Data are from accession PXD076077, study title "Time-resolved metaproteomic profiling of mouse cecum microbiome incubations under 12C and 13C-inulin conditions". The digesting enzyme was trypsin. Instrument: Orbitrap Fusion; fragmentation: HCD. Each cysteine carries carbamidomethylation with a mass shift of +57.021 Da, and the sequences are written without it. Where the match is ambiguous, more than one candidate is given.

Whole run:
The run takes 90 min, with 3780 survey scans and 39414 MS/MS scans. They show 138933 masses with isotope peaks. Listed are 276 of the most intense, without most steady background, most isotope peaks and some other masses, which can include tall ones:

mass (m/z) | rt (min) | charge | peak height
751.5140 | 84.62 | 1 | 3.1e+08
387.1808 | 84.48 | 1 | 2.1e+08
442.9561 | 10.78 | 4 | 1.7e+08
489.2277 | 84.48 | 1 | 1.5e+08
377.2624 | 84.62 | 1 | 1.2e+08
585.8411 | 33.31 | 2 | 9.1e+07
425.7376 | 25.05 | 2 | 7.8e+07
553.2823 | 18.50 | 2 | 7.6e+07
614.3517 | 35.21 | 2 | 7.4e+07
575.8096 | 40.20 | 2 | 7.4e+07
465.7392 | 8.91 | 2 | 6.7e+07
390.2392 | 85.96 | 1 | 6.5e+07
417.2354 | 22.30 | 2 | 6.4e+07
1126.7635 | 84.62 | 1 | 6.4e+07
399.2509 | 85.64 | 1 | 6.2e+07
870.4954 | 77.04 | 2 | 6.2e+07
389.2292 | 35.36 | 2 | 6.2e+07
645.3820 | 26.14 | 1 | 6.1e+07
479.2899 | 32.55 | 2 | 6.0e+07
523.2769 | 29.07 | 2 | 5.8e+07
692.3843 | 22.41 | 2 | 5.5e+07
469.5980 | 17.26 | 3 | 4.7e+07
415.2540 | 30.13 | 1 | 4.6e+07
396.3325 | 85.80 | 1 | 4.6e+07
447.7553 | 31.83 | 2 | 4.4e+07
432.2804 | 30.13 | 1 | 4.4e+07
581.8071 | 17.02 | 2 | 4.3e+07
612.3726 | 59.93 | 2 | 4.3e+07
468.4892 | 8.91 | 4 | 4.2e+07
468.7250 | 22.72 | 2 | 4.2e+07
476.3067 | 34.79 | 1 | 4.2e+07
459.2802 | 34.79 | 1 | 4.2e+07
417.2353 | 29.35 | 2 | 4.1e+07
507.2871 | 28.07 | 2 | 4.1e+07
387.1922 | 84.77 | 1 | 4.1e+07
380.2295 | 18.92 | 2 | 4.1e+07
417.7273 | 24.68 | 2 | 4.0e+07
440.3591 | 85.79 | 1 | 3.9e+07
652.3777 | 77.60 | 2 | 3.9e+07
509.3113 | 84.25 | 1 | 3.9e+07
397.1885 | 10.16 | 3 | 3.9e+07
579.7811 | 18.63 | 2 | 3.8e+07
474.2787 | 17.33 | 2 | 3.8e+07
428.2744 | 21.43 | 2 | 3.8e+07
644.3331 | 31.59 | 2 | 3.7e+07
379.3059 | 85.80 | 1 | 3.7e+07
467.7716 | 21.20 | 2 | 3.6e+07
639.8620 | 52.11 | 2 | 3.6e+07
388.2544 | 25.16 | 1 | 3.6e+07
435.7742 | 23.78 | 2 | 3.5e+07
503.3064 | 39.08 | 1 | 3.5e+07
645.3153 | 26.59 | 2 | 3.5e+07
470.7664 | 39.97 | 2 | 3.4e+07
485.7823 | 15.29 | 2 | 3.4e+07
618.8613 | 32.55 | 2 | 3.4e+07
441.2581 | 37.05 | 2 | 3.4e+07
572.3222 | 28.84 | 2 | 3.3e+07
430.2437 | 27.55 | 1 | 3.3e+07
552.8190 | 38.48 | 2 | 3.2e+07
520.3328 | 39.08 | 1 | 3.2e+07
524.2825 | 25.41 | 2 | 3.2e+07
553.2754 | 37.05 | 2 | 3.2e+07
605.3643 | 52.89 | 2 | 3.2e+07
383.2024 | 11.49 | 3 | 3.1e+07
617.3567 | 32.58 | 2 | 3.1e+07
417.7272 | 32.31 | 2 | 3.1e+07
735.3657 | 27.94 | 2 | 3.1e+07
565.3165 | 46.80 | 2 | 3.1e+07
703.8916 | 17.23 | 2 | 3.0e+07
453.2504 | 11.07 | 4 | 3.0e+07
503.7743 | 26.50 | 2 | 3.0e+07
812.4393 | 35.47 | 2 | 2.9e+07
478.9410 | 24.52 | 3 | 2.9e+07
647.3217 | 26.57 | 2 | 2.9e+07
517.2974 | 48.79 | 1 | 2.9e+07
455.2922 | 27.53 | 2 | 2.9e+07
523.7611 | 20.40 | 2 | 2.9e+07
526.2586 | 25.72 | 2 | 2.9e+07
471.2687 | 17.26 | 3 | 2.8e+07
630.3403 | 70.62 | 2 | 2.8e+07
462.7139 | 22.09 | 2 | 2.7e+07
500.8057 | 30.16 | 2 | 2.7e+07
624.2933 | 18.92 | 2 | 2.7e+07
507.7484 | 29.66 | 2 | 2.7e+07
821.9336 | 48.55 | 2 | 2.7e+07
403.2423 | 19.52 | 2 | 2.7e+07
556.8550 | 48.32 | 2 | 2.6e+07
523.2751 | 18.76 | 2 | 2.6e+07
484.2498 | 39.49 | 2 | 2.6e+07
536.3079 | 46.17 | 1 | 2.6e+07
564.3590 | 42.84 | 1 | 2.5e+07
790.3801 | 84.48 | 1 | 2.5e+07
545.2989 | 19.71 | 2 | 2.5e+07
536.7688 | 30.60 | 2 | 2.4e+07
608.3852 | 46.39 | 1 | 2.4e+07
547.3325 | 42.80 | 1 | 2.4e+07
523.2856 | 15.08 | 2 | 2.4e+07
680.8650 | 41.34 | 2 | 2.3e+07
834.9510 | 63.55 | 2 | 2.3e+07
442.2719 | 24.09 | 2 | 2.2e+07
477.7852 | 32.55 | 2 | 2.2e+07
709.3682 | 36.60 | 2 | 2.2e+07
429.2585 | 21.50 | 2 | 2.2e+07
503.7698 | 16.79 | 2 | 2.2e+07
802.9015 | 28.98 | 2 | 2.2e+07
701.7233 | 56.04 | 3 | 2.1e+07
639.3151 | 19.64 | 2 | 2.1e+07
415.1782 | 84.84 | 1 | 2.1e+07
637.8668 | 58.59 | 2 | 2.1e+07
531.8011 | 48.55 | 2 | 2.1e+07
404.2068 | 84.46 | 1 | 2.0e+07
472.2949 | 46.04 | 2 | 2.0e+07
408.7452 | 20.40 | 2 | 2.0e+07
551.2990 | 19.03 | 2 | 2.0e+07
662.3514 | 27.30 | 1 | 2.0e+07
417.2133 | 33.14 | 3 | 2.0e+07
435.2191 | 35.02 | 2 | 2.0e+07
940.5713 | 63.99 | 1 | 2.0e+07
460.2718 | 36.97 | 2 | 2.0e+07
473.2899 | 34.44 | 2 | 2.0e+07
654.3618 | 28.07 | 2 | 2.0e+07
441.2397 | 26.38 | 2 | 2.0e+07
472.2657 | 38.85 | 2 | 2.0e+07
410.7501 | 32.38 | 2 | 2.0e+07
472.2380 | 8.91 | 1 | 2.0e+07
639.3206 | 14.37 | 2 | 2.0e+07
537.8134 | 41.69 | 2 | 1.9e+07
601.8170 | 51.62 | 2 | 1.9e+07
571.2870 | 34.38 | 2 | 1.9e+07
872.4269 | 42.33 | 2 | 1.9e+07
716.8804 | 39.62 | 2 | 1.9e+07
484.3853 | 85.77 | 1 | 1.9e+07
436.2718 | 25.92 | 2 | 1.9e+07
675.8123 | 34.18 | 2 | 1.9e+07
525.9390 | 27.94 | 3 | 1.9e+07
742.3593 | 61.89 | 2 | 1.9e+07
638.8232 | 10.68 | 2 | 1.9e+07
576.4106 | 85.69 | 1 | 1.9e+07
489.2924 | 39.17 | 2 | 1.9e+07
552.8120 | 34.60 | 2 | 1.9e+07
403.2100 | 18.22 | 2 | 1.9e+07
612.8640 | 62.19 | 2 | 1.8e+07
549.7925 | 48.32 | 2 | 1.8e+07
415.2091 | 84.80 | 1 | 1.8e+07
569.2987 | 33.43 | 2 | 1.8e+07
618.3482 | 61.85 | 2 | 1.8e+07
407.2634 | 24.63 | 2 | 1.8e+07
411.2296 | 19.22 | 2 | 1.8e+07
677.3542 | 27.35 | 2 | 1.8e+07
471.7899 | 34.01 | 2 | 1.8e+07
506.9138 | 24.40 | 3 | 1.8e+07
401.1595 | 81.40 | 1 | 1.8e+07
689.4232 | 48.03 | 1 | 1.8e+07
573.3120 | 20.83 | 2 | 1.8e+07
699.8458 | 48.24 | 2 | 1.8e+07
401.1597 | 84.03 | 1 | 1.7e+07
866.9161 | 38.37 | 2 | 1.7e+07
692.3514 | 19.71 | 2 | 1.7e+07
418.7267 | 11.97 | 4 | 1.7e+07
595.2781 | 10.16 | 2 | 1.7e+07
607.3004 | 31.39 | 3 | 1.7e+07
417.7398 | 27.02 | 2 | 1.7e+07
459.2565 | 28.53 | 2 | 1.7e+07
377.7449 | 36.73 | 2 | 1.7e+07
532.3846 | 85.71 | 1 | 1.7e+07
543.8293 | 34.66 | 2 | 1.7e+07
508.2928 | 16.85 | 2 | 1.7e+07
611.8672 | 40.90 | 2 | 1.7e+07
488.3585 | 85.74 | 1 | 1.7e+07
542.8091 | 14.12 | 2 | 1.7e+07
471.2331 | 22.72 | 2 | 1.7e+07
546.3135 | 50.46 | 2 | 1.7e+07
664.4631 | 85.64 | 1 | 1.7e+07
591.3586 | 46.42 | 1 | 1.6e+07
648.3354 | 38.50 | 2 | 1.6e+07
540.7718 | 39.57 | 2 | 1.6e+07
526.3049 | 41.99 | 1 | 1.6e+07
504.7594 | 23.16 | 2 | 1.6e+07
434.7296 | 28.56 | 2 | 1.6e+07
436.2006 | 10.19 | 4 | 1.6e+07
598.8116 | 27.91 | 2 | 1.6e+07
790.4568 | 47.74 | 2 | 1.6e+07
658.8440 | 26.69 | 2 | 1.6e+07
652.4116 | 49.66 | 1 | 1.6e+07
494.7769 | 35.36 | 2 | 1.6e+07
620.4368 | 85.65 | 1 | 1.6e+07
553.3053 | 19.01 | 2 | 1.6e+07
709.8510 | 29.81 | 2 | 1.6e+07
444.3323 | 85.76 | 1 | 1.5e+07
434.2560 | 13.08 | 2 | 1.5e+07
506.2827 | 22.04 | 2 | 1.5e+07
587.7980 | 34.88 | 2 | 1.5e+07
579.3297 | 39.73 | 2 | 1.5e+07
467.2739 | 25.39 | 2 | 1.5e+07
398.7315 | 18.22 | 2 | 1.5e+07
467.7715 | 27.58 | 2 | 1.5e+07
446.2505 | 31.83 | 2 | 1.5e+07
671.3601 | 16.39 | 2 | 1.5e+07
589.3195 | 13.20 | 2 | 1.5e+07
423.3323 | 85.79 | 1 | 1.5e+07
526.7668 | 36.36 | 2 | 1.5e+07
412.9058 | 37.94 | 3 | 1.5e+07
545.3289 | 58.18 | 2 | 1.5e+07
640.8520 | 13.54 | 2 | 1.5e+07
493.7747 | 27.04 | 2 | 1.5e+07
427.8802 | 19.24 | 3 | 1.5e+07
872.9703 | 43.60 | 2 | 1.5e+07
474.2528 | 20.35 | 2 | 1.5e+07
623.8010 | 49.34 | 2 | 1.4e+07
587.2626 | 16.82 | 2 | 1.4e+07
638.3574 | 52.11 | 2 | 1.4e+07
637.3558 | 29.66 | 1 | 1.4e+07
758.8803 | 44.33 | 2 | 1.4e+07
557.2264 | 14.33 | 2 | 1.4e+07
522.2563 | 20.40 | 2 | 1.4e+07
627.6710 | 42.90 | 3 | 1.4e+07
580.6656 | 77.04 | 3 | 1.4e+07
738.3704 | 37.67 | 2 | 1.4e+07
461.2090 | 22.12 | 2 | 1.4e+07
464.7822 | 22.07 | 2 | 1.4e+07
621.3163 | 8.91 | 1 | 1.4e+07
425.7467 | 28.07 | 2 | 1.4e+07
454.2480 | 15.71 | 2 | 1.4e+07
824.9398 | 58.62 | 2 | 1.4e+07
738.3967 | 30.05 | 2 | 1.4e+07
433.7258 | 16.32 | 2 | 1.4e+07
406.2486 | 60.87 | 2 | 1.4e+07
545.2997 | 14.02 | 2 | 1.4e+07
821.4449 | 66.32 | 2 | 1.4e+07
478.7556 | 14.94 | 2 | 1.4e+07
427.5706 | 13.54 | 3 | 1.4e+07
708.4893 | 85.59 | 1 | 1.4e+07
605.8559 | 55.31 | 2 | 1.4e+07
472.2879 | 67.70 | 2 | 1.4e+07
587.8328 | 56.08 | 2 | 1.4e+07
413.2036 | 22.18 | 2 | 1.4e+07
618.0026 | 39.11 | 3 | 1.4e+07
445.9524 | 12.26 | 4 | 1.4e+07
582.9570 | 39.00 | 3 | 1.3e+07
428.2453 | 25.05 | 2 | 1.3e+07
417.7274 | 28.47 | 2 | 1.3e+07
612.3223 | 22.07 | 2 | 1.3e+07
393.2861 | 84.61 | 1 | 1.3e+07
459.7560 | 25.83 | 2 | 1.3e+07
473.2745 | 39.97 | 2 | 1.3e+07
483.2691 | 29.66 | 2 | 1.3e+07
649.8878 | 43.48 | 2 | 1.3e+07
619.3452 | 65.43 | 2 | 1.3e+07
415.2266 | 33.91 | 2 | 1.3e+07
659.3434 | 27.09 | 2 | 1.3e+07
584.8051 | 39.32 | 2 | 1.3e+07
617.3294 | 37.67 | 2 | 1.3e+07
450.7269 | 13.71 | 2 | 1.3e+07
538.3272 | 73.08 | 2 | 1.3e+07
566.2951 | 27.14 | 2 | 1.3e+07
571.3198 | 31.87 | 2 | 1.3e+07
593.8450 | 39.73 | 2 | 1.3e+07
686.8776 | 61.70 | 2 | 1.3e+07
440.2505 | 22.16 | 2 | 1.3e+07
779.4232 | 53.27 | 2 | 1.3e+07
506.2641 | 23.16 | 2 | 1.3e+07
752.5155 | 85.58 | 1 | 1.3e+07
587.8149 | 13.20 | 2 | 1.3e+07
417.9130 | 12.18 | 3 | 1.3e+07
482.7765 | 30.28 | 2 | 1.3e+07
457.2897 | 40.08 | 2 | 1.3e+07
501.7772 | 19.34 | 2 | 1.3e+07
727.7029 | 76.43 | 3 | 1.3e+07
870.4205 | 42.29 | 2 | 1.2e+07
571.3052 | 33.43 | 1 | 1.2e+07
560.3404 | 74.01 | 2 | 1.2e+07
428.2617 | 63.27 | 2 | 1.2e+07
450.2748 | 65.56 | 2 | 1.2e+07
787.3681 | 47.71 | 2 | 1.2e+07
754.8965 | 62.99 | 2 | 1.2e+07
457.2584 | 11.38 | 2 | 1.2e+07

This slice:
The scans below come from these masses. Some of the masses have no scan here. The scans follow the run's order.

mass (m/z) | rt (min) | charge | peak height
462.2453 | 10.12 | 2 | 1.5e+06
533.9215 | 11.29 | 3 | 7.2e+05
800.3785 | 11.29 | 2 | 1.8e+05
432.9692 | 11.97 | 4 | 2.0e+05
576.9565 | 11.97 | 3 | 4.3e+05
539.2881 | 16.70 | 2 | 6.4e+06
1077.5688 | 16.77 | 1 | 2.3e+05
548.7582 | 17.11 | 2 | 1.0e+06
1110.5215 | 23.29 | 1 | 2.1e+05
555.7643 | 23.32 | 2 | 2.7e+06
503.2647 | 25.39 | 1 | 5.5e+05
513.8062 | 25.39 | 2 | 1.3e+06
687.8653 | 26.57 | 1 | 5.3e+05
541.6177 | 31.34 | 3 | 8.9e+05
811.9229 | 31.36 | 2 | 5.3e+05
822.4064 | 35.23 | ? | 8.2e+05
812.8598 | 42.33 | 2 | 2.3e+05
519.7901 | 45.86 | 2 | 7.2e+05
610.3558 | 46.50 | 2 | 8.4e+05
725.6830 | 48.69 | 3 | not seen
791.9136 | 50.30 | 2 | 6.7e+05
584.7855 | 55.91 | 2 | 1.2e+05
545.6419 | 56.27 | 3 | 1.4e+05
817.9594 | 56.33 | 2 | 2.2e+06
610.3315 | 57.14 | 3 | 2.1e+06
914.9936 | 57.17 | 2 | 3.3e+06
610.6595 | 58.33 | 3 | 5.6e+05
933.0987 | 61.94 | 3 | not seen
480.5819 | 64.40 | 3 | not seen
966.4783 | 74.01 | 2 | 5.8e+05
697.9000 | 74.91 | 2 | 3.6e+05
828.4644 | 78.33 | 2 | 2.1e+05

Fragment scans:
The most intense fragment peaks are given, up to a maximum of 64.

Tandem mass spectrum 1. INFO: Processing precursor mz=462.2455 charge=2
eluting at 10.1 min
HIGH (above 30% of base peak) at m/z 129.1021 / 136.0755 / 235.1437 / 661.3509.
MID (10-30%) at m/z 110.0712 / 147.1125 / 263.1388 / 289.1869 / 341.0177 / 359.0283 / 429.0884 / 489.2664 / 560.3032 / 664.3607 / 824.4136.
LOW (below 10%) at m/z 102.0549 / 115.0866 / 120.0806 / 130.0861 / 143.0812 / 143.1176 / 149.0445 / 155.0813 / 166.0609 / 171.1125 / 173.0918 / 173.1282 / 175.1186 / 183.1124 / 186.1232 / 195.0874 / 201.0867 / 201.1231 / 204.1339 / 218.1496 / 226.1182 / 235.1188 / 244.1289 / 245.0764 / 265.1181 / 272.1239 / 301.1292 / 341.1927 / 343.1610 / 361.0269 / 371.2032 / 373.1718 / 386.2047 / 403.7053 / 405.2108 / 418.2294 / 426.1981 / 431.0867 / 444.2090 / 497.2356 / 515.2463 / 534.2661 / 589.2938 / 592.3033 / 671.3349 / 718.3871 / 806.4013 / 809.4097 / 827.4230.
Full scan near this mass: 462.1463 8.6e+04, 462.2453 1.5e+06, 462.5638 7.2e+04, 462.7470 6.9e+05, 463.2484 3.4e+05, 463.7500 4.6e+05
Best candidate: VYTAAEAAK
Probability correct: 0.99
Marked peaks: y1 = 147.1125, y2 = 218.1496, y3 = 289.1869, y4 = 418.2294, y5 = 489.2664, y6 = 560.3032, y7 = 661.3509, y8 = 824.4136, b2 = 263.1388, y1-H2O = 129.1021, y1-NH3 = 130.0861, y2-NH3 = 201.1231, y8-H2O = 806.4013, y8-H2O++ = 403.7053, a2 = 235.1437, internal AA-CO = 115.0866, internal AA = 143.0812, internal TA-H2O = 155.0813, internal TA = 173.0918, internal AE = 201.0867, internal TAA-H2O = 226.1182, internal TAA = 244.1289, internal YT = 265.1181, internal AAE = 272.1239, internal AAEA = 343.1610, internal TAAE = 373.1718, E immonium = 102.0549, Y immonium = 136.0755

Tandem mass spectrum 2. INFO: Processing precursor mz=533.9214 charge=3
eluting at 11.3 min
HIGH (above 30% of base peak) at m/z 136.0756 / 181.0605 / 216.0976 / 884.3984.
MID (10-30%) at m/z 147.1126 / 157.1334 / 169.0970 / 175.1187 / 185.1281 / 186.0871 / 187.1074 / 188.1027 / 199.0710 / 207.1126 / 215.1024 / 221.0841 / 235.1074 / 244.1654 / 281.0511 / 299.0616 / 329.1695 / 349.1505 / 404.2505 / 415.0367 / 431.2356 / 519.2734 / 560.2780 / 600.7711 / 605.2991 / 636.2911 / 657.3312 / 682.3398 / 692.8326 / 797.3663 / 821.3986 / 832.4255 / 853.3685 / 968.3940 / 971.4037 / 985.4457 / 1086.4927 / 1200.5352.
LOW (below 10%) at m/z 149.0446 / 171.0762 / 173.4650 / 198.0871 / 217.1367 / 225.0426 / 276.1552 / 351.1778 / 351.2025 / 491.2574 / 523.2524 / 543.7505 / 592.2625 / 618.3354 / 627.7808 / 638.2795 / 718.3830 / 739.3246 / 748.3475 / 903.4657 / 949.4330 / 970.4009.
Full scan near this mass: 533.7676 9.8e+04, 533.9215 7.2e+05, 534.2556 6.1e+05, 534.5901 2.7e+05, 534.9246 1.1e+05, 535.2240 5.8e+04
Best candidate: SQIANTTSDYDKEK
Probability correct: 0.99
Marked peaks: y1 = 147.1126, y2 = 276.1552, y3 = 404.2505, y4 = 519.2734, y5 = 682.3398, y6 = 797.3663, y7 = 884.3984, y8 = 985.4457, y9 = 1086.4927, y9++ = 543.7505, y10 = 1200.5352, y10++ = 600.7711, y11++ = 636.2911, y12++ = 692.8326, b2 = 216.0976, y10-NH3++ = 592.2625, y11-NH3++ = 627.7808, y13-NH3++ = 748.3475, b2-H2O = 198.0871, b2-NH3 = 199.0710, a2 = 188.1027, internal IA-CO = 157.1334, internal IA = 185.1281, internal AN = 186.0871, Y immonium = 136.0756

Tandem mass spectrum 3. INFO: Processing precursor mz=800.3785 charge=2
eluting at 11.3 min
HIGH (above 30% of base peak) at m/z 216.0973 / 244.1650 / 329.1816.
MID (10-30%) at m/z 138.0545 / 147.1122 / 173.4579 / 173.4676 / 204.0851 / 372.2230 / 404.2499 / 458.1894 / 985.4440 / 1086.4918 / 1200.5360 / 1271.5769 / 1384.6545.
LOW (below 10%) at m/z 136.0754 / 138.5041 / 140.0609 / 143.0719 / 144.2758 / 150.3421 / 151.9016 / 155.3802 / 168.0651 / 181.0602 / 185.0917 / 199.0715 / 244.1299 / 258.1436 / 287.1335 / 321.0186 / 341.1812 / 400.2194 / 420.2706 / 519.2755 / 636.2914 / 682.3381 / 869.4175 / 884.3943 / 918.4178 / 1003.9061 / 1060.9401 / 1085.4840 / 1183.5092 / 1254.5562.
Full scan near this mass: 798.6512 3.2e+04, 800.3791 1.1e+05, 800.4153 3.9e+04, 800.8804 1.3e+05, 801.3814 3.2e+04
The same neutral mass as scan 2, in a different charge state and at about the same time. Shared peaks include scan 2's y3, y4, y5, y7, y8, y9, y10 and y11++.
Best candidate: SQIANTTSDYDKEK
Probability correct: 0.99
Marked peaks: y1 = 147.1122, y3 = 404.2499, y4 = 519.2755, y5 = 682.3381, y7 = 884.3943, y8 = 985.4440, y9 = 1086.4918, y10 = 1200.5360, y11 = 1271.5769, y11++ = 636.2914, y12 = 1384.6545, b2 = 216.0973, b3 = 329.1816, b4 = 400.2194, b9 = 918.4178, y2-H2O = 258.1436, y10-NH3 = 1183.5092, y11-NH3 = 1254.5562, b2-NH3 = 199.0715, a4 = 372.2230, internal DK = 244.1299, internal ANT = 287.1335, Y immonium = 136.0754

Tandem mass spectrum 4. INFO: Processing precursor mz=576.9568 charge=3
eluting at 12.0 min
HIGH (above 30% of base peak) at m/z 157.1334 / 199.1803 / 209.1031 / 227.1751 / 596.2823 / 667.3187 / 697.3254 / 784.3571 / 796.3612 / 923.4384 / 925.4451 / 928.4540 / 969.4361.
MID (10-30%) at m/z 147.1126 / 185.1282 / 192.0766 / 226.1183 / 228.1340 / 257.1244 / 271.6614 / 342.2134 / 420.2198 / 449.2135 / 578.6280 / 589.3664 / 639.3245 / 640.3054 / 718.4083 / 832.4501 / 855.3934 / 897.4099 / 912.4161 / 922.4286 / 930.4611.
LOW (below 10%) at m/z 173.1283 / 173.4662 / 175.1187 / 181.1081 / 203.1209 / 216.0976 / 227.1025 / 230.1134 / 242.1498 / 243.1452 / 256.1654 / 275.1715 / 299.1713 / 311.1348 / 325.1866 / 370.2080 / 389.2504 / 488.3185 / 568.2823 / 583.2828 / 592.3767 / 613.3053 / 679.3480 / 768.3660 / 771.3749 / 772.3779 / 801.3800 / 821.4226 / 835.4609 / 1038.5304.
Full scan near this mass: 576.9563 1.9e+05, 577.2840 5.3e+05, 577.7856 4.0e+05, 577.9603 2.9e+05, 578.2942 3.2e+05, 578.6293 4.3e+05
Best candidate: REYFAETNETVNKK
Probability correct: 0.99
Marked peaks: y1 = 147.1126, y3 = 389.2504, y4 = 488.3185, y5 = 589.3664, y6 = 718.4083, y7 = 832.4501, b3 = 449.2135, b4 = 596.2823, b5 = 667.3187, b6 = 796.3612, b7 = 897.4099, a5 = 639.3245, a6 = 768.3660, internal VNK = 342.2134

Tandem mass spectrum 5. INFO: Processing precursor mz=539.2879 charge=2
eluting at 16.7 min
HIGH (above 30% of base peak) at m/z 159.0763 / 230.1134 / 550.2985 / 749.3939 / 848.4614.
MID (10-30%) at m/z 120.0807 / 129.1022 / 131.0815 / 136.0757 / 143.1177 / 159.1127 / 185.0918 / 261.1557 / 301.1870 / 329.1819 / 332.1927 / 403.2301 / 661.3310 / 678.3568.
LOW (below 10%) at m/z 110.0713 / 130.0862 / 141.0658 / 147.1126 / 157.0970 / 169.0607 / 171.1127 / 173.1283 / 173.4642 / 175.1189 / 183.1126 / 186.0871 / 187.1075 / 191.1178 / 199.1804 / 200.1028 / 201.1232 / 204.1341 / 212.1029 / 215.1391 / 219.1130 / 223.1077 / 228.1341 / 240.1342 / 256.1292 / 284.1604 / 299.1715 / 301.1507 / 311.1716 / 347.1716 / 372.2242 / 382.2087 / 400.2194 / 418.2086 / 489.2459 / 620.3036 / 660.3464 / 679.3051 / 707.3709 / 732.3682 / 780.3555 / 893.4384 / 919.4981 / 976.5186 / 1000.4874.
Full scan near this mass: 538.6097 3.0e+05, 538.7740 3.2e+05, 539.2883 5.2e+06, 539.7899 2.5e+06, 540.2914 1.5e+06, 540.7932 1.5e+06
Best candidate: TGAVAQFAAGGK
Probability correct: 0.99
Marked peaks: y1 = 147.1126, y2 = 204.1341, y3 = 261.1557, y4 = 332.1927, y5 = 403.2301, y6 = 550.2985, y7 = 678.3568, y8 = 749.3939, y9 = 848.4614, y10 = 919.4981, y11 = 976.5186, b2 = 159.0763, b3 = 230.1134, b4 = 329.1819, b5 = 400.2194, y1-H2O = 129.1022, y1-NH3 = 130.0862, y2-NH3 = 187.1075, y7-NH3 = 661.3310, y8-NH3 = 732.3682, b2-H2O = 141.0658, b3-H2O = 212.1029, b4-H2O = 311.1716, b5-H2O = 382.2087, a2 = 131.0815, a4 = 301.1870, a5 = 372.2242, internal AV-CO = 143.1177, internal AV = 171.1127, internal AGG = 186.0871, internal FA-CO = 191.1178, internal AQ = 200.1028, internal FA = 219.1130, internal GAV = 228.1341, internal VAQ = 299.1715, internal AQF = 347.1716, internal AQFA = 418.2086, F immonium = 120.0807

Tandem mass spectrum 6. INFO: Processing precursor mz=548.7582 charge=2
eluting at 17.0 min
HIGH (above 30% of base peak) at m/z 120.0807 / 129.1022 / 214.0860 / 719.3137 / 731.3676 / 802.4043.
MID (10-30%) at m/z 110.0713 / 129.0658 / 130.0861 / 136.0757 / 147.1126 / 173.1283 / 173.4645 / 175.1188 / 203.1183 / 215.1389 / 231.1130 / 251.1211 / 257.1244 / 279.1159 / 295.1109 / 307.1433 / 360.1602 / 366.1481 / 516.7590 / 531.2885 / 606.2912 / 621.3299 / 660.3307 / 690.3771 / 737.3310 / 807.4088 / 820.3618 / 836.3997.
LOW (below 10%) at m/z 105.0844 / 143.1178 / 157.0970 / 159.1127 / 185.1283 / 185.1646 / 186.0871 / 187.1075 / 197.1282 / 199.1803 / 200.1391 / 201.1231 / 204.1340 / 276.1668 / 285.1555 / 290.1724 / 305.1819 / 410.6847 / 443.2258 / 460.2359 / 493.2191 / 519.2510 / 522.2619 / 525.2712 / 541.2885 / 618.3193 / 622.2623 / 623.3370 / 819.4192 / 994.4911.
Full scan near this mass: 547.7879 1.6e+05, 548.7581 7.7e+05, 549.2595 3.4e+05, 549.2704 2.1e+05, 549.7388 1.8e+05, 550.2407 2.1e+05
Best candidate: AGEVMGELCK via the M+3 peak
Probability correct: 0.99
Marked peaks: y1 = 147.1126, y2 = 307.1433, y5 = 606.2912, y6 = 737.3310, y7 = 836.3997, b2 = 129.0658, y1-H2O = 129.1022, y1-NH3 = 130.0861, y6-H2O++ = 360.1602

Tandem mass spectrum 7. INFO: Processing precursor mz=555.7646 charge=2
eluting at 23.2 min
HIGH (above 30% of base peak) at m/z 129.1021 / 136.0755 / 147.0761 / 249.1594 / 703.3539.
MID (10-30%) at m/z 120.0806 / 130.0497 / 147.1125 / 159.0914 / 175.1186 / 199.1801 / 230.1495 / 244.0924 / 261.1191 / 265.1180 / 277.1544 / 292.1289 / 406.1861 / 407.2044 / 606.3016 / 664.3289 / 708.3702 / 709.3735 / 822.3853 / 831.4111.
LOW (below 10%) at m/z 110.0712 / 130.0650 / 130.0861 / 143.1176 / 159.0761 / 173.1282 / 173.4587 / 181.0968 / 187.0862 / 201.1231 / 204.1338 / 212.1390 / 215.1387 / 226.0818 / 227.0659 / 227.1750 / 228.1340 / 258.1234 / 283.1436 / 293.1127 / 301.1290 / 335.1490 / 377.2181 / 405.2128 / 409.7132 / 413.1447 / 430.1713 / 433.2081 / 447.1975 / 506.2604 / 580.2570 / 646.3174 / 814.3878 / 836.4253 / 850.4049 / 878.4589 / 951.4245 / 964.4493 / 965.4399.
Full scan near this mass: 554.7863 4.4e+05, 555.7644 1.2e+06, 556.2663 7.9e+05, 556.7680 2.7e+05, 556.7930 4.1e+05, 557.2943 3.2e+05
Best candidate: TKFESAWNQ
Probability correct: 0.99
Marked peaks: y1 = 147.0761, y2 = 261.1191, y3 = 447.1975, b2 = 230.1495, b3 = 377.2181, b4 = 506.2604, b6 = 664.3289, b7 = 850.4049, b8 = 964.4493, y1-NH3 = 130.0497, y2-NH3 = 244.0924, y3-NH3 = 430.1713, b2-H2O = 212.1390, b6-H2O = 646.3174, internal KFE = 405.2128, F immonium = 120.0806, W immonium = 159.0914

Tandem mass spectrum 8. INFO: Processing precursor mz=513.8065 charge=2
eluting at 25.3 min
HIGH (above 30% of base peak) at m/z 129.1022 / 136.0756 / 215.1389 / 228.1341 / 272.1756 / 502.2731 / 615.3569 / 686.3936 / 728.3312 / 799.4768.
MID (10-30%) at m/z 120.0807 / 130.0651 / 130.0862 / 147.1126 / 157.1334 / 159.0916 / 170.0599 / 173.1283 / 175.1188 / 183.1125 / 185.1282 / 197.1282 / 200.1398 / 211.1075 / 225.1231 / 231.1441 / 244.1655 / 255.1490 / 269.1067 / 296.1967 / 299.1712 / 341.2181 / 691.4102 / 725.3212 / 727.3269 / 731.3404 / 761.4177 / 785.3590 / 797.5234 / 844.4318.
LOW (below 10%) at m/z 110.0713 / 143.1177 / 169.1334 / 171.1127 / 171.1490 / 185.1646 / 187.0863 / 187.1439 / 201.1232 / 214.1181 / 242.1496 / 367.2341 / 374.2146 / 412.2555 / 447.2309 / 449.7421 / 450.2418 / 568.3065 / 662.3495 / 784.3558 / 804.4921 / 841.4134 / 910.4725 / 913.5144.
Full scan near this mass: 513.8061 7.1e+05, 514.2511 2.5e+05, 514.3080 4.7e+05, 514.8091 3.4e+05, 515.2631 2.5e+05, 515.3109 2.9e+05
Best candidate: QVLALQAQR
Probability correct: 0.98
Marked peaks: y1 = 175.1188, y3 = 374.2146, y4 = 502.2731, y5 = 615.3569, y6 = 686.3936, y7 = 799.4768, b2 = 228.1341, b3 = 341.2181, b4 = 412.2555, b2-NH3 = 211.1075, a2 = 200.1398

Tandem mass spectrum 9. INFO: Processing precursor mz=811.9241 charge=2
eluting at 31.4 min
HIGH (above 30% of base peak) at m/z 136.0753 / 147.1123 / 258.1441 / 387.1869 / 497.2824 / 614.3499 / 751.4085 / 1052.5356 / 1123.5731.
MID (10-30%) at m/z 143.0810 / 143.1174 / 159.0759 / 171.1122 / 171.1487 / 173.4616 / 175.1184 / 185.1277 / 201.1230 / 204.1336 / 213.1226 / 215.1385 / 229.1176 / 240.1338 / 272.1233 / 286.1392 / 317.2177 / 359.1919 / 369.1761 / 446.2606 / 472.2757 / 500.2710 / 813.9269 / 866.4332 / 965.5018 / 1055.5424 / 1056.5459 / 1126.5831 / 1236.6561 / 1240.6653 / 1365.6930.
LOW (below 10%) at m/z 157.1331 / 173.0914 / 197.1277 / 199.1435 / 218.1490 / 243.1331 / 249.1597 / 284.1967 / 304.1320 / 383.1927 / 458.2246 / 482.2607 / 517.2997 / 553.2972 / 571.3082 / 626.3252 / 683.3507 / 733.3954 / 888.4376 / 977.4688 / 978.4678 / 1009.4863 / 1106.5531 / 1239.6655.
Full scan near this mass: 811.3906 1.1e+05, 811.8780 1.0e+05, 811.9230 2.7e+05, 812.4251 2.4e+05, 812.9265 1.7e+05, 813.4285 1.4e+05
Best candidate: TGVEIASVDHPAEGLK
Probability correct: 0.99
Marked peaks: y1 = 147.1123, y3 = 317.2177, y4 = 446.2606, y5 = 517.2997, y6 = 614.3499, y7 = 751.4085, y8 = 866.4332, y9 = 965.5018, y10 = 1052.5356, y11 = 1123.5731, y12 = 1236.6561, y13 = 1365.6930, y13++ = 683.3507, b2 = 159.0759, b3 = 258.1441, b4 = 387.1869, b5 = 500.2710, b6 = 571.3082, b10 = 1009.4863, b11 = 1106.5531, y7-H2O = 733.3954, b3-H2O = 240.1338, b4-H2O = 369.1761, b5-H2O = 482.2607, b6-H2O = 553.2972, a4 = 359.1919, a5 = 472.2757, internal GL-CO = 143.1174, internal IA-CO = 157.1331, internal GL = 171.1122, internal IA = 185.1277, internal VE-CO = 201.1230, internal EI-CO = 215.1385, internal VE = 229.1176, internal EI = 243.1331, internal GVE = 286.1392

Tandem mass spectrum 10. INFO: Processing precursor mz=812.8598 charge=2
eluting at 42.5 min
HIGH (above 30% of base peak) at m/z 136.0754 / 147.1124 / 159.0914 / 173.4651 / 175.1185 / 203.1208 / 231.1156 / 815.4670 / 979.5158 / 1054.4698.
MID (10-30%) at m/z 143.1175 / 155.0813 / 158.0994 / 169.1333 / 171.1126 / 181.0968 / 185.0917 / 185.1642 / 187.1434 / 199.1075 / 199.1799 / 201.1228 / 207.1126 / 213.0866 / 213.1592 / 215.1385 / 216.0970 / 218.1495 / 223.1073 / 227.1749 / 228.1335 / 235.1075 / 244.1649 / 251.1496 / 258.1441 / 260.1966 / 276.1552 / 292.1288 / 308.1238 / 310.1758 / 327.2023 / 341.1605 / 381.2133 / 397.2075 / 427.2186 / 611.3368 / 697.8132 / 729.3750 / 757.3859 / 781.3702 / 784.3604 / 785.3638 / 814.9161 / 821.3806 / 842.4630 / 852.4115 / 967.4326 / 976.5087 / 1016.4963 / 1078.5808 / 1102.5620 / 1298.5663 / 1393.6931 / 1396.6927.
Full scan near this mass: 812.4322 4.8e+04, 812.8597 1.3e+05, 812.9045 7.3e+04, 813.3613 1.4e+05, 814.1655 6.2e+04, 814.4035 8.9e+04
Best candidate: ETPGWSDAGTAFEEK
Probability correct: 0.99
Marked peaks: y1 = 147.1124, y2 = 276.1552, y7 = 781.3702, y8 = 852.4115, y9 = 967.4326, y10 = 1054.4698, y13++ = 697.8132, y2-H2O = 258.1441, b2-H2O = 213.0866, W immonium = 159.0914

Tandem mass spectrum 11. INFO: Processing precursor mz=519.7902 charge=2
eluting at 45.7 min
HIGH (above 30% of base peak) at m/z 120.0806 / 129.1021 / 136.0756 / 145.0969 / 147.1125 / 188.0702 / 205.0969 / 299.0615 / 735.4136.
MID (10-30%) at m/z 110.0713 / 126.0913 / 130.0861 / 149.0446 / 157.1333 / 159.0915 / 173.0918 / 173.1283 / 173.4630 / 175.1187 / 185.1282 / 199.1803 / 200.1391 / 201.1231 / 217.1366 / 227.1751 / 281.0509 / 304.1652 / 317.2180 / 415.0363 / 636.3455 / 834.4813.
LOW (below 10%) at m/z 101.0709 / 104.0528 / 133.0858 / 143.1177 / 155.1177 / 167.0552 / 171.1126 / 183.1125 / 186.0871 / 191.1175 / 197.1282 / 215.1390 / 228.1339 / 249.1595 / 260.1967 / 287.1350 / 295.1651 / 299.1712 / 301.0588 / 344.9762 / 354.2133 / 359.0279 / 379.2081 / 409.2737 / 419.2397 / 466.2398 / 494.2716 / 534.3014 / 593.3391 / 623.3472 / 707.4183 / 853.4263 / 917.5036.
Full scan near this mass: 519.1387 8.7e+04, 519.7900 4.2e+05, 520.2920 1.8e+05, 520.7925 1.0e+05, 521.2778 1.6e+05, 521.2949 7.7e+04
Best candidate: IQHSLGVVW
Probability correct: 0.98
Marked peaks: y1 = 205.0969, y2 = 304.1652, b3 = 379.2081, b4 = 466.2398, b6 = 636.3455, b7 = 735.4136, b8 = 834.4813, a7 = 707.4183, Q immonium = 101.0709, H immonium = 110.0713, W immonium = 159.0915

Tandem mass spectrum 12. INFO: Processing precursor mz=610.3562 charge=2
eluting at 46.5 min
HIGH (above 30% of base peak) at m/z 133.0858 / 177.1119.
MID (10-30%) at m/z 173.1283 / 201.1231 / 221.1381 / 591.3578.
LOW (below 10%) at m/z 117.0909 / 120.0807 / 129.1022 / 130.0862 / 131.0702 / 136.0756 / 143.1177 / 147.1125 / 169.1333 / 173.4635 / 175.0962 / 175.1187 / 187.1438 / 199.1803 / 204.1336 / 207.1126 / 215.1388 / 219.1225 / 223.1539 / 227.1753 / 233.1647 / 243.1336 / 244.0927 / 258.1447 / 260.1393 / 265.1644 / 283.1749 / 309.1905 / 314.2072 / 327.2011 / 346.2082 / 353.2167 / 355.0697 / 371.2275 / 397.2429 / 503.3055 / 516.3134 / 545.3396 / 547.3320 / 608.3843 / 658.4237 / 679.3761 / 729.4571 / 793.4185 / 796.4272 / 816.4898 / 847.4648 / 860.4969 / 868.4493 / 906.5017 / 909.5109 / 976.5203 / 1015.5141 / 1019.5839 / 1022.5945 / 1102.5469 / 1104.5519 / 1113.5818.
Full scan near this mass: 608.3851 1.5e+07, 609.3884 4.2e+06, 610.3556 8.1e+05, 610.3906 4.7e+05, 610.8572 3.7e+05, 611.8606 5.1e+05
Best candidate: SILLNYGLAQK
Probability correct: 0.99
Marked peaks: y1 = 147.1125, y3 = 346.2082, y5 = 516.3134, y6 = 679.3761, y7 = 793.4185, y8 = 906.5017, y9 = 1019.5839, b2 = 201.1231, b3 = 314.2072, y1-H2O = 129.1022, y1-NH3 = 130.0862, y2-NH3 = 258.1447, a2 = 173.1283, Y immonium = 136.0756

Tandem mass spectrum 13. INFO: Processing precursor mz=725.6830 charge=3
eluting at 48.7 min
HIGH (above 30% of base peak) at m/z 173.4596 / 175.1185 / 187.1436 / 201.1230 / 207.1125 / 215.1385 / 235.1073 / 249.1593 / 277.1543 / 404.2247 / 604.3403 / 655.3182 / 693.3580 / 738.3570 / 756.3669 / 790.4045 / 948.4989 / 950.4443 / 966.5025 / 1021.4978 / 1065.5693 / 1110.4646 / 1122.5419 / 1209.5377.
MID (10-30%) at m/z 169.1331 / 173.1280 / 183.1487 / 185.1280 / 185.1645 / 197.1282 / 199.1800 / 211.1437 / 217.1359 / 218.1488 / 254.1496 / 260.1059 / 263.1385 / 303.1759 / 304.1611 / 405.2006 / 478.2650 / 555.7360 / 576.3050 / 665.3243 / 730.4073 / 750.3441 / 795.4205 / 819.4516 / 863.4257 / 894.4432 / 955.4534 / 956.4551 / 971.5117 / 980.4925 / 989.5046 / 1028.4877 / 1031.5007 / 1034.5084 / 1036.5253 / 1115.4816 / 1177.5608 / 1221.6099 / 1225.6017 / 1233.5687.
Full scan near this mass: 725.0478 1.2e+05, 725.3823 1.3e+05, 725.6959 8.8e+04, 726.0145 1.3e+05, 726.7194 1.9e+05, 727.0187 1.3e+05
Best candidate: AFEHGITPIVCCGESLTQR
Probability correct: 0.99
Marked peaks: y1 = 175.1185, y2 = 303.1759, y3 = 404.2247, y5 = 604.3403, y7 = 790.4045, y9 = 1110.4646, y9++ = 555.7360, y10 = 1209.5377, b6 = 655.3182, b7 = 756.3669, b9 = 966.5025, b10 = 1065.5693, b11 = 1225.6017, b7-H2O = 738.3570, b9-H2O = 948.4989

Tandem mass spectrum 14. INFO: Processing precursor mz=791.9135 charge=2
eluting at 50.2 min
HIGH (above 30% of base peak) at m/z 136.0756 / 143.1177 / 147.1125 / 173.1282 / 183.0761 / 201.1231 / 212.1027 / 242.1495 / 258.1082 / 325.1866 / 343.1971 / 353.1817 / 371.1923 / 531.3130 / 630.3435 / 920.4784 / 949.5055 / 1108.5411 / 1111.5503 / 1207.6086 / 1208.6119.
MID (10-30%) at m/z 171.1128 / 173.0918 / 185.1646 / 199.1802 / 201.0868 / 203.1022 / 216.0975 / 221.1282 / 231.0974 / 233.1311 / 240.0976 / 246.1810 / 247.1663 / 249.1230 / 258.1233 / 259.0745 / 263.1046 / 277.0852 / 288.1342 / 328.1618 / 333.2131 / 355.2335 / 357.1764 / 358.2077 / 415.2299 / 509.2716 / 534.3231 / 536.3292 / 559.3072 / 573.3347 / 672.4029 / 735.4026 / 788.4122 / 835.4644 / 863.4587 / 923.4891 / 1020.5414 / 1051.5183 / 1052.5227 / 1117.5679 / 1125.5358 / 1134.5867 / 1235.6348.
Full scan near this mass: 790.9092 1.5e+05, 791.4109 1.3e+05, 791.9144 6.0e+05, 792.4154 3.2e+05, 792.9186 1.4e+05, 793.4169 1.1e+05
Best candidate: unassigned

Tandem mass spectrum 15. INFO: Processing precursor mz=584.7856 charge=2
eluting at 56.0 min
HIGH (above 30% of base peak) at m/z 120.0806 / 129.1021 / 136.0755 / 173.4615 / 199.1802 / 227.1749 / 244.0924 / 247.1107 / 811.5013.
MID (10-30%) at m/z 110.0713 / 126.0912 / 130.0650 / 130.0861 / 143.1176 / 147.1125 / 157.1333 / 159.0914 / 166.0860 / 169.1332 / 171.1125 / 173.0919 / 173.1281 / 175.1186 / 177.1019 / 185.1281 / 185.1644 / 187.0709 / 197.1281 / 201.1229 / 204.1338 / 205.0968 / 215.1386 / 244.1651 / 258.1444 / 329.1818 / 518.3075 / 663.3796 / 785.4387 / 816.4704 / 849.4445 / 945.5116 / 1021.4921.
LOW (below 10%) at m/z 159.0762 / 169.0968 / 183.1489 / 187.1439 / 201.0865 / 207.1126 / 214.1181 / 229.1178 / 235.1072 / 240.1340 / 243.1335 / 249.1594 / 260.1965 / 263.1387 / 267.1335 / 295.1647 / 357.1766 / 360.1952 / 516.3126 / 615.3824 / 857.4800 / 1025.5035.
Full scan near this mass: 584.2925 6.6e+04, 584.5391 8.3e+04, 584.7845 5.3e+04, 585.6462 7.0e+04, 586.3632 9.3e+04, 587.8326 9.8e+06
Best candidate: FGDGEFDLIR
Probability correct: 0.99
Marked peaks: y1 = 175.1186, y4 = 516.3126, y5 = 663.3796, y7 = 849.4445, y9 = 1021.4921, b2 = 205.0968, a2 = 177.1019, F immonium = 120.0806

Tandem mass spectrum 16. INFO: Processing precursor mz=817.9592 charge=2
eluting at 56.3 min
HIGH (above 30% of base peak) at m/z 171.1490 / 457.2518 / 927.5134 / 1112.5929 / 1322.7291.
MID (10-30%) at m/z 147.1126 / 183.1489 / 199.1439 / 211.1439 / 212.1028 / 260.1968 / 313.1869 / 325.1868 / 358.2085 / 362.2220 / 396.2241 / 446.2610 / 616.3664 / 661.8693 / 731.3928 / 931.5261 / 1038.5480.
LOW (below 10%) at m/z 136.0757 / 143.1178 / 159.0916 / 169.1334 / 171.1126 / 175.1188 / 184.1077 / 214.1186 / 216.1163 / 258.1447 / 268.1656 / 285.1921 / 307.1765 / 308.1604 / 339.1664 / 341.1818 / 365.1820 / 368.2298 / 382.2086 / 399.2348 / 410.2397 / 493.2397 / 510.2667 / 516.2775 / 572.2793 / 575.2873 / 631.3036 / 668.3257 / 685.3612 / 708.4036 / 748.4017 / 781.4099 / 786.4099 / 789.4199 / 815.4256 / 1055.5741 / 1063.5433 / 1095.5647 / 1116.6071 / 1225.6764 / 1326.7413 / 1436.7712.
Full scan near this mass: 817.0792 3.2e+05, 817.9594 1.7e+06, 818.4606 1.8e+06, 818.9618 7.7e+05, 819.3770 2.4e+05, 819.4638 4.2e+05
Best candidate: VVNPLGQPVDGLGEIK
Probability correct: 0.99
Marked peaks: y1 = 147.1126, y2 = 260.1968, y4 = 446.2610, y6 = 616.3664, y7 = 731.3928, y9 = 927.5134, y10 = 1055.5741, y11 = 1112.5929, y12 = 1225.6764, y13 = 1322.7291, y13++ = 661.8693, y14 = 1436.7712, b2 = 199.1439, b3 = 313.1869, b4 = 410.2397, b7 = 708.4036, y10-NH3 = 1038.5480, y11-NH3 = 1095.5647, a2 = 171.1490, a3 = 285.1921, internal LG-CO = 143.1178, internal LG = 171.1126, internal PL-CO = 183.1489, internal NP-CO = 184.1077, internal PL = 211.1439, internal NP = 212.1028, internal VN = 214.1186, internal PLG = 268.1656, internal NPL = 325.1868, internal NPLG = 382.2086, internal PLGQ = 396.2241

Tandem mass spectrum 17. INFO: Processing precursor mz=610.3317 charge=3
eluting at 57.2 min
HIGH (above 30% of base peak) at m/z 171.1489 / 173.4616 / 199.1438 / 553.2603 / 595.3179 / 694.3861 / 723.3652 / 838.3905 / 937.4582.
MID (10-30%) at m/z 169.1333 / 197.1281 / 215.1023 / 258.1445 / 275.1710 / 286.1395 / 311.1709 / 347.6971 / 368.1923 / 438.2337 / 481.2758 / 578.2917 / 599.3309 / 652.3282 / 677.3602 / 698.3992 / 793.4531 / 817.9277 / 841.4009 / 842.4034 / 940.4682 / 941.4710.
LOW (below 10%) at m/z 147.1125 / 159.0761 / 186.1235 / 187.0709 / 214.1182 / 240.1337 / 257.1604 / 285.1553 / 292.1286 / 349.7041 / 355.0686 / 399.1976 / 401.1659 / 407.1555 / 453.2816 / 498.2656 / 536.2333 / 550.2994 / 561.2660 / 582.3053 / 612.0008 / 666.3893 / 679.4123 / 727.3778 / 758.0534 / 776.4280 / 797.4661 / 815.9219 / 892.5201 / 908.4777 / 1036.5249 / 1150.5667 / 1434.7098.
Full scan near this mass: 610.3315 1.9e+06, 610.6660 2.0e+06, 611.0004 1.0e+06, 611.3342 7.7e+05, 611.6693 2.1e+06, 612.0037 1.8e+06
Best candidate: VVPVNGLNVVDAVDYQK
Probability correct: 0.99
Marked peaks: y1 = 147.1125, y2 = 275.1710, y3 = 438.2337, y4 = 553.2603, y5 = 652.3282, y6 = 723.3652, y7 = 838.3905, y8 = 937.4582, y9 = 1036.5249, y10 = 1150.5667, y13 = 1434.7098, y15++ = 815.9219, b2 = 199.1438, b7 = 679.4123, b8 = 793.4531, b9 = 892.5201, y2-H2O = 257.1604, y2-NH3 = 258.1445, y4-NH3 = 536.2333, b8-NH3 = 776.4280, a2 = 171.1489, internal DA-CO = 159.0761, internal VP-CO = 169.1333, internal VN-CO = 186.1235, internal DA = 187.0709, internal VP = 197.1281, internal VN = 214.1182, internal VD = 215.1023, internal NGL = 285.1553, internal VDA = 286.1395, internal YQ = 292.1286, internal PVN = 311.1709, internal PVNG = 368.1923, internal NGLN = 399.1976, internal DAVD = 401.1659, internal DYQ = 407.1555, internal PVNGL = 481.2758, internal PVNGLN = 595.3179

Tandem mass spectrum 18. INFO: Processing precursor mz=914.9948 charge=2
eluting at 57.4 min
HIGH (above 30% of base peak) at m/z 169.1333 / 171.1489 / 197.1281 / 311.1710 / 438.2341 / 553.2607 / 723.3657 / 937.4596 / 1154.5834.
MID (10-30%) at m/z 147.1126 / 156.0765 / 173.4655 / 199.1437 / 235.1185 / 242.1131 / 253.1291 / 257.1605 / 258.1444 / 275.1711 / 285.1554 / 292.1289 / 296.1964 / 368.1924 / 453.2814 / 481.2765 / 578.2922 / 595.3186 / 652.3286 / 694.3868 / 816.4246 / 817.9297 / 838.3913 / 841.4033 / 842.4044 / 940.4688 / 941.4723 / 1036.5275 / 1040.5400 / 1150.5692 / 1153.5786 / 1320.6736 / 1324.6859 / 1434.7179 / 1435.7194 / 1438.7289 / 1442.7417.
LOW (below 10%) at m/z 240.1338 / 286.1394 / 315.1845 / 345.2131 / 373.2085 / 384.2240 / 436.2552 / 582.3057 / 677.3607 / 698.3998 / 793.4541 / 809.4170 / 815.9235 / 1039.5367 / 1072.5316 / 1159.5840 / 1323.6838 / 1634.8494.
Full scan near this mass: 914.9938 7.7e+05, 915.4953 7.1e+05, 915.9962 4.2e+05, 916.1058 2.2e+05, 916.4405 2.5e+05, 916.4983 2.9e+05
The same neutral mass as scan 17, in a different charge state and at about the same time. Shared peaks include that scan's y5, y6, y7, y8, y9, y10, y13 and y15++.
Best candidate: VVPVNGLNVVDAVDYQK
Probability correct: 0.99
Marked peaks: y1 = 147.1126, y2 = 275.1711, y3 = 438.2341, y4 = 553.2607, y5 = 652.3286, y6 = 723.3657, y7 = 838.3913, y8 = 937.4596, y9 = 1036.5275, y10 = 1150.5692, y12 = 1320.6736, y13 = 1434.7179, y15++ = 815.9235, b2 = 199.1437, b3 = 296.1964, b8 = 793.4541, y2-H2O = 257.1605, y2-NH3 = 258.1444, a2 = 171.1489, internal NGL = 285.1554, internal VDA = 286.1394, internal PVN = 311.1710, internal PVNG = 368.1924, internal VNGL = 384.2240, internal PVNGL = 481.2765, internal PVNGLN = 595.3186, y13 iso1 = 1435.7194

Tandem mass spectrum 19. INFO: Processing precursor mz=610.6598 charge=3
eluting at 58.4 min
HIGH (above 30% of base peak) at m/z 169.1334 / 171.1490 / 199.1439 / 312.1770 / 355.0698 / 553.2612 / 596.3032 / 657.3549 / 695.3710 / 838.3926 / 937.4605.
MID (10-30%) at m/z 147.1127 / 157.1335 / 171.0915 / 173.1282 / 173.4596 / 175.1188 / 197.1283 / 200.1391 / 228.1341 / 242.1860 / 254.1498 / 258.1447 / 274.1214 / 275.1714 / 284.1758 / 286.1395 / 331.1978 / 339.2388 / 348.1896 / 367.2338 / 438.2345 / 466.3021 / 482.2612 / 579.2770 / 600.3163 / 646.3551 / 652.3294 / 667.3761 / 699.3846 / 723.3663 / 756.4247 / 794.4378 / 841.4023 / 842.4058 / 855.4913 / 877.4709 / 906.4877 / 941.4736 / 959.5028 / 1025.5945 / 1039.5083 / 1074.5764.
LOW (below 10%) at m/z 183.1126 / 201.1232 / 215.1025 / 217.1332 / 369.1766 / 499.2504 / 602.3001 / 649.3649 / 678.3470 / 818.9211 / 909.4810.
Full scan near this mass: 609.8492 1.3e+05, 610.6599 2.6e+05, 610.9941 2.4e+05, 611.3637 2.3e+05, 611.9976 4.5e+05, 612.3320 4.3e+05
Relative to scan 18, this peptide measures about 0.98 Da heavier. The peaks in common include that scan's y1, y2, y3, y4, y5, y6, y7 and y8. Moved by the same mass: that scan's b8 to 794.4378.
Best candidate: VVPVN[+0.9840]GLNVVDAVDYQK
Probability correct: 0.75
Next best: VVPVNGLN[+0.9840]VVDAVDYQK 0.15
Marked peaks (top candidate): y1 = 147.1127, y2 = 275.1714, y3 = 438.2345, y4 = 553.2612, y5 = 652.3294, y6 = 723.3663, y7 = 838.3926, y8 = 937.4605, b2 = 199.1439, b8 = 794.4378, y2-NH3 = 258.1447, a2 = 171.1490, internal N[+0.9840]GL = 286.1395, internal PVN[+0.9840]G = 369.1766, internal PVN[+0.9840]GL = 482.2612, internal PVN[+0.9840]GLN = 596.3032

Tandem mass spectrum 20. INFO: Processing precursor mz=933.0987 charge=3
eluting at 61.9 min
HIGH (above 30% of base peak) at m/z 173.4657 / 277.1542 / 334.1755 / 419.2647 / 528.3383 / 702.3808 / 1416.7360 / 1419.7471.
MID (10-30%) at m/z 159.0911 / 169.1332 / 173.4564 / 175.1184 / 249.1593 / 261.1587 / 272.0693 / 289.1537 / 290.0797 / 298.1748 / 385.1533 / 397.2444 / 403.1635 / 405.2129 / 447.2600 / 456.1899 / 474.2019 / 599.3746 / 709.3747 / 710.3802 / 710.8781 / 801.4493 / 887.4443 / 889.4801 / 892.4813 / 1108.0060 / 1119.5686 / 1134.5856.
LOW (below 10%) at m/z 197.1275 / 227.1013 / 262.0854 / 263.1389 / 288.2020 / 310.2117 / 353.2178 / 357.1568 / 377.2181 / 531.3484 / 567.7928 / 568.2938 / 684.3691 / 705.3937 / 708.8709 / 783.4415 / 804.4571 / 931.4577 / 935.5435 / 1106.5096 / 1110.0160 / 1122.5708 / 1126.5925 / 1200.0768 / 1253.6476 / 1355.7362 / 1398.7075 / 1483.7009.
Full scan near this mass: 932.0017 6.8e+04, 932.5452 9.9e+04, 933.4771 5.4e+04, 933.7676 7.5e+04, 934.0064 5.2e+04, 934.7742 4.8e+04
Best candidate: ECIALGYSSVM[+15.9949]FDGHNLPTDENLAK
Probability correct: 0.60
Marked peaks: y8 = 887.4443, b2 = 290.0797, b3 = 403.1635, b4 = 474.2019, b2-H2O = 272.0693, b3-H2O = 385.1533, b4-H2O = 456.1899, a2 = 262.0854

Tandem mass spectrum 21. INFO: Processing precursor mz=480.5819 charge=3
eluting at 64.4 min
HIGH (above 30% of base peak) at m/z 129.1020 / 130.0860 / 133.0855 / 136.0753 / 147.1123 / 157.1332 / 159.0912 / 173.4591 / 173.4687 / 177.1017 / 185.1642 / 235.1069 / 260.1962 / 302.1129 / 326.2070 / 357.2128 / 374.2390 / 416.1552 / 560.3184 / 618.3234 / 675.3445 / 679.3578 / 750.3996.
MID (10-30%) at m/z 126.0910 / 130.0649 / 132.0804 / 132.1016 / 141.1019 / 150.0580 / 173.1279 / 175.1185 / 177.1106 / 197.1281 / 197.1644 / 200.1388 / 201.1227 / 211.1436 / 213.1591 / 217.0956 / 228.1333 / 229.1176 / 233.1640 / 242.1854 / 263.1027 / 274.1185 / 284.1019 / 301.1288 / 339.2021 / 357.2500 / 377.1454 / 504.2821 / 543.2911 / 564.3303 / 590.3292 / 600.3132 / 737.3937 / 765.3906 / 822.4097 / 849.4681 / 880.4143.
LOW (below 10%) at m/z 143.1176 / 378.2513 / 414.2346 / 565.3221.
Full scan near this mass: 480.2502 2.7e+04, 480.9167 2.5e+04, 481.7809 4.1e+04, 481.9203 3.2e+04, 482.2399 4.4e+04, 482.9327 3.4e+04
Best candidate: KLDFGGFDWNIK
Probability correct: 0.99
Marked peaks: y1 = 147.1123, y2 = 260.1962, y3 = 374.2390, y4 = 560.3184, y5 = 675.3445, y6 = 822.4097, b2 = 242.1854, b3 = 357.2128, b4 = 504.2821, b6 = 618.3234, b7 = 765.3906, b8 = 880.4143, y1-H2O = 129.1020, y1-NH3 = 130.0860, b3-H2O = 339.2021, b5-H2O = 543.2911, b6-H2O = 600.3132, a6 = 590.3292, a7 = 737.3937, internal DFGG = 377.1454, internal DWN = 416.1552, W immonium = 159.0912

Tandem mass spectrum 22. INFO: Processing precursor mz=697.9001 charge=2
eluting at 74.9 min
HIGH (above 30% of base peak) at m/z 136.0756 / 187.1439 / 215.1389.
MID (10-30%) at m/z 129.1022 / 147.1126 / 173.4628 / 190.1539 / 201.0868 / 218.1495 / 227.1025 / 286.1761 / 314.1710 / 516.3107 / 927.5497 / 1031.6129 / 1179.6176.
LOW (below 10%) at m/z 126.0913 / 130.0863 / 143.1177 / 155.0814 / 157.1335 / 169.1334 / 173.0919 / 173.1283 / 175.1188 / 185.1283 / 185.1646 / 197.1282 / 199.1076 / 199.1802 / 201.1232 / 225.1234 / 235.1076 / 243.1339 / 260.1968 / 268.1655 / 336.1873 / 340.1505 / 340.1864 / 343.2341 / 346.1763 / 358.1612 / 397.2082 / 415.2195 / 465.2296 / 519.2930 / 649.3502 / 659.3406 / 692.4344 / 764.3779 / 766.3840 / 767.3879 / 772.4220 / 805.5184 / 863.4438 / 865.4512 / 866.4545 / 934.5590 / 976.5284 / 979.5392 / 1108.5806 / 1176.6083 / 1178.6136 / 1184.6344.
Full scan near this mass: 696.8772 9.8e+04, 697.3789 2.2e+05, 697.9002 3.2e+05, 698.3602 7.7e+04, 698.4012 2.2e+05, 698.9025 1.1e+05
Best candidate: LSYPELATFIIK
Probability correct: 0.99
Marked peaks: y1 = 147.1126, y2 = 260.1968, y6 = 692.4344, y7 = 805.5184, y8 = 934.5590, y9 = 1031.6129, y9++ = 516.3107, b2 = 201.1232, y1-H2O = 129.1022, y1-NH3 = 130.0863, b3-H2O = 346.1763, a2 = 173.1283, internal LAT-H2O = 268.1655, internal LAT = 286.1761, internal ELA = 314.1710, internal PEL = 340.1864, internal ELAT = 415.2195, internal PELATF = 659.3406, Y immonium = 136.0756

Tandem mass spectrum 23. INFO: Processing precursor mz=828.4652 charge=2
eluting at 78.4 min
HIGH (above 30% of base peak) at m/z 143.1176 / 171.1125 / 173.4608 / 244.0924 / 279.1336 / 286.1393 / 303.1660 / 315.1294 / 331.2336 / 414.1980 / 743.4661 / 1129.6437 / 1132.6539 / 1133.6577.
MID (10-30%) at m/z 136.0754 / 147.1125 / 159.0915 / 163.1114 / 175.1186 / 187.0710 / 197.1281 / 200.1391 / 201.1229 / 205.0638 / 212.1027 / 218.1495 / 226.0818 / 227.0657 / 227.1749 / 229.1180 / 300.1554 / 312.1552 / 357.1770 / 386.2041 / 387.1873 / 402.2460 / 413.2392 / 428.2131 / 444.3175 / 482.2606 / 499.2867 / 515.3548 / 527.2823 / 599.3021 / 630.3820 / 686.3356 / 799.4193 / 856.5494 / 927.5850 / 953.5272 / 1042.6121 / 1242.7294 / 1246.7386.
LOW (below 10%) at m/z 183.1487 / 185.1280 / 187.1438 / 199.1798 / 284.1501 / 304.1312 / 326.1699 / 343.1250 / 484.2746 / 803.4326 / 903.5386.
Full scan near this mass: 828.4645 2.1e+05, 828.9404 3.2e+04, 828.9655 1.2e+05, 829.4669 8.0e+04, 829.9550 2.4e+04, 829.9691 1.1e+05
Best candidate: VADQISDAILDAILAK
Probability correct: 0.99
Marked peaks: y1 = 147.1125, y2 = 218.1495, y3 = 331.2336, y4 = 444.3175, y5 = 515.3548, y6 = 630.3820, y7 = 743.4661, y8 = 856.5494, y9 = 927.5850, y10 = 1042.6121, y11 = 1129.6437, y12 = 1242.7294, b2 = 171.1125, b3 = 286.1393, b4 = 414.1980, b5 = 527.2823, y2-H2O = 200.1391, y2-NH3 = 201.1229, a2 = 143.1176, a4 = 386.2041, a5 = 499.2867, internal DAI = 300.1554, internal ADQ = 315.1294, internal DQI = 357.1770, internal ISDA = 387.1873, internal DAIL = 413.2392, internal ADQI = 428.2131

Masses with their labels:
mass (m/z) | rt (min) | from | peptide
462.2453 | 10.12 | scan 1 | VYTAAEAAK
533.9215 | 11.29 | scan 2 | SQIANTTSDYDKEK
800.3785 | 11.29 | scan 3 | SQIANTTSDYDKEK
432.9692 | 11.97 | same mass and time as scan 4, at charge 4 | REYFAETNETVNKK
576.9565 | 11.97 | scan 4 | REYFAETNETVNKK
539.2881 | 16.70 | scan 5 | TGAVAQFAAGGK
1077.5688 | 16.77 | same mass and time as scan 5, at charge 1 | TGAVAQFAAGGK
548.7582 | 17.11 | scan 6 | AGEVMGELCK via the M+3 peak
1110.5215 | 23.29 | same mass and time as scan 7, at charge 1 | TKFESAWNQ
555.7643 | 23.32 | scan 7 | TKFESAWNQ
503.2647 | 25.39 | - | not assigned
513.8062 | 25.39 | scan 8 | QVLALQAQR
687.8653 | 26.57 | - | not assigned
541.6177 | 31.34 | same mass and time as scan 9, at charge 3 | TGVEIASVDHPAEGLK
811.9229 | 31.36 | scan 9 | TGVEIASVDHPAEGLK
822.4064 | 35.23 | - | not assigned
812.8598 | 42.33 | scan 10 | ETPGWSDAGTAFEEK
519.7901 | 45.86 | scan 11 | IQHSLGVVW
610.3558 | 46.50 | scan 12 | SILLNYGLAQK
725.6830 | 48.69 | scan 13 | AFEHGITPIVCCGESLTQR
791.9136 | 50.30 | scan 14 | not assigned
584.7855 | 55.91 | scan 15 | FGDGEFDLIR
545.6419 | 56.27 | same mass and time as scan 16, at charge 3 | VVNPLGQPVDGLGEIK
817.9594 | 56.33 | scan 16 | VVNPLGQPVDGLGEIK
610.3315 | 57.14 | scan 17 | VVPVNGLNVVDAVDYQK
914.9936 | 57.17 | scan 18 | VVPVNGLNVVDAVDYQK
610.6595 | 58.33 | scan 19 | VVPVN[+0.9840]GLNVVDAVDYQK (site uncertain)
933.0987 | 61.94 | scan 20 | ECIALGYSSVM[+15.9949]FDGHNLPTDENLAK (uncertain)
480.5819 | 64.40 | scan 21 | KLDFGGFDWNIK
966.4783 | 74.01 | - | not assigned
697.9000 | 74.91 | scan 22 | LSYPELATFIIK
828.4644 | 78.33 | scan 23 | VADQISDAILDAILAK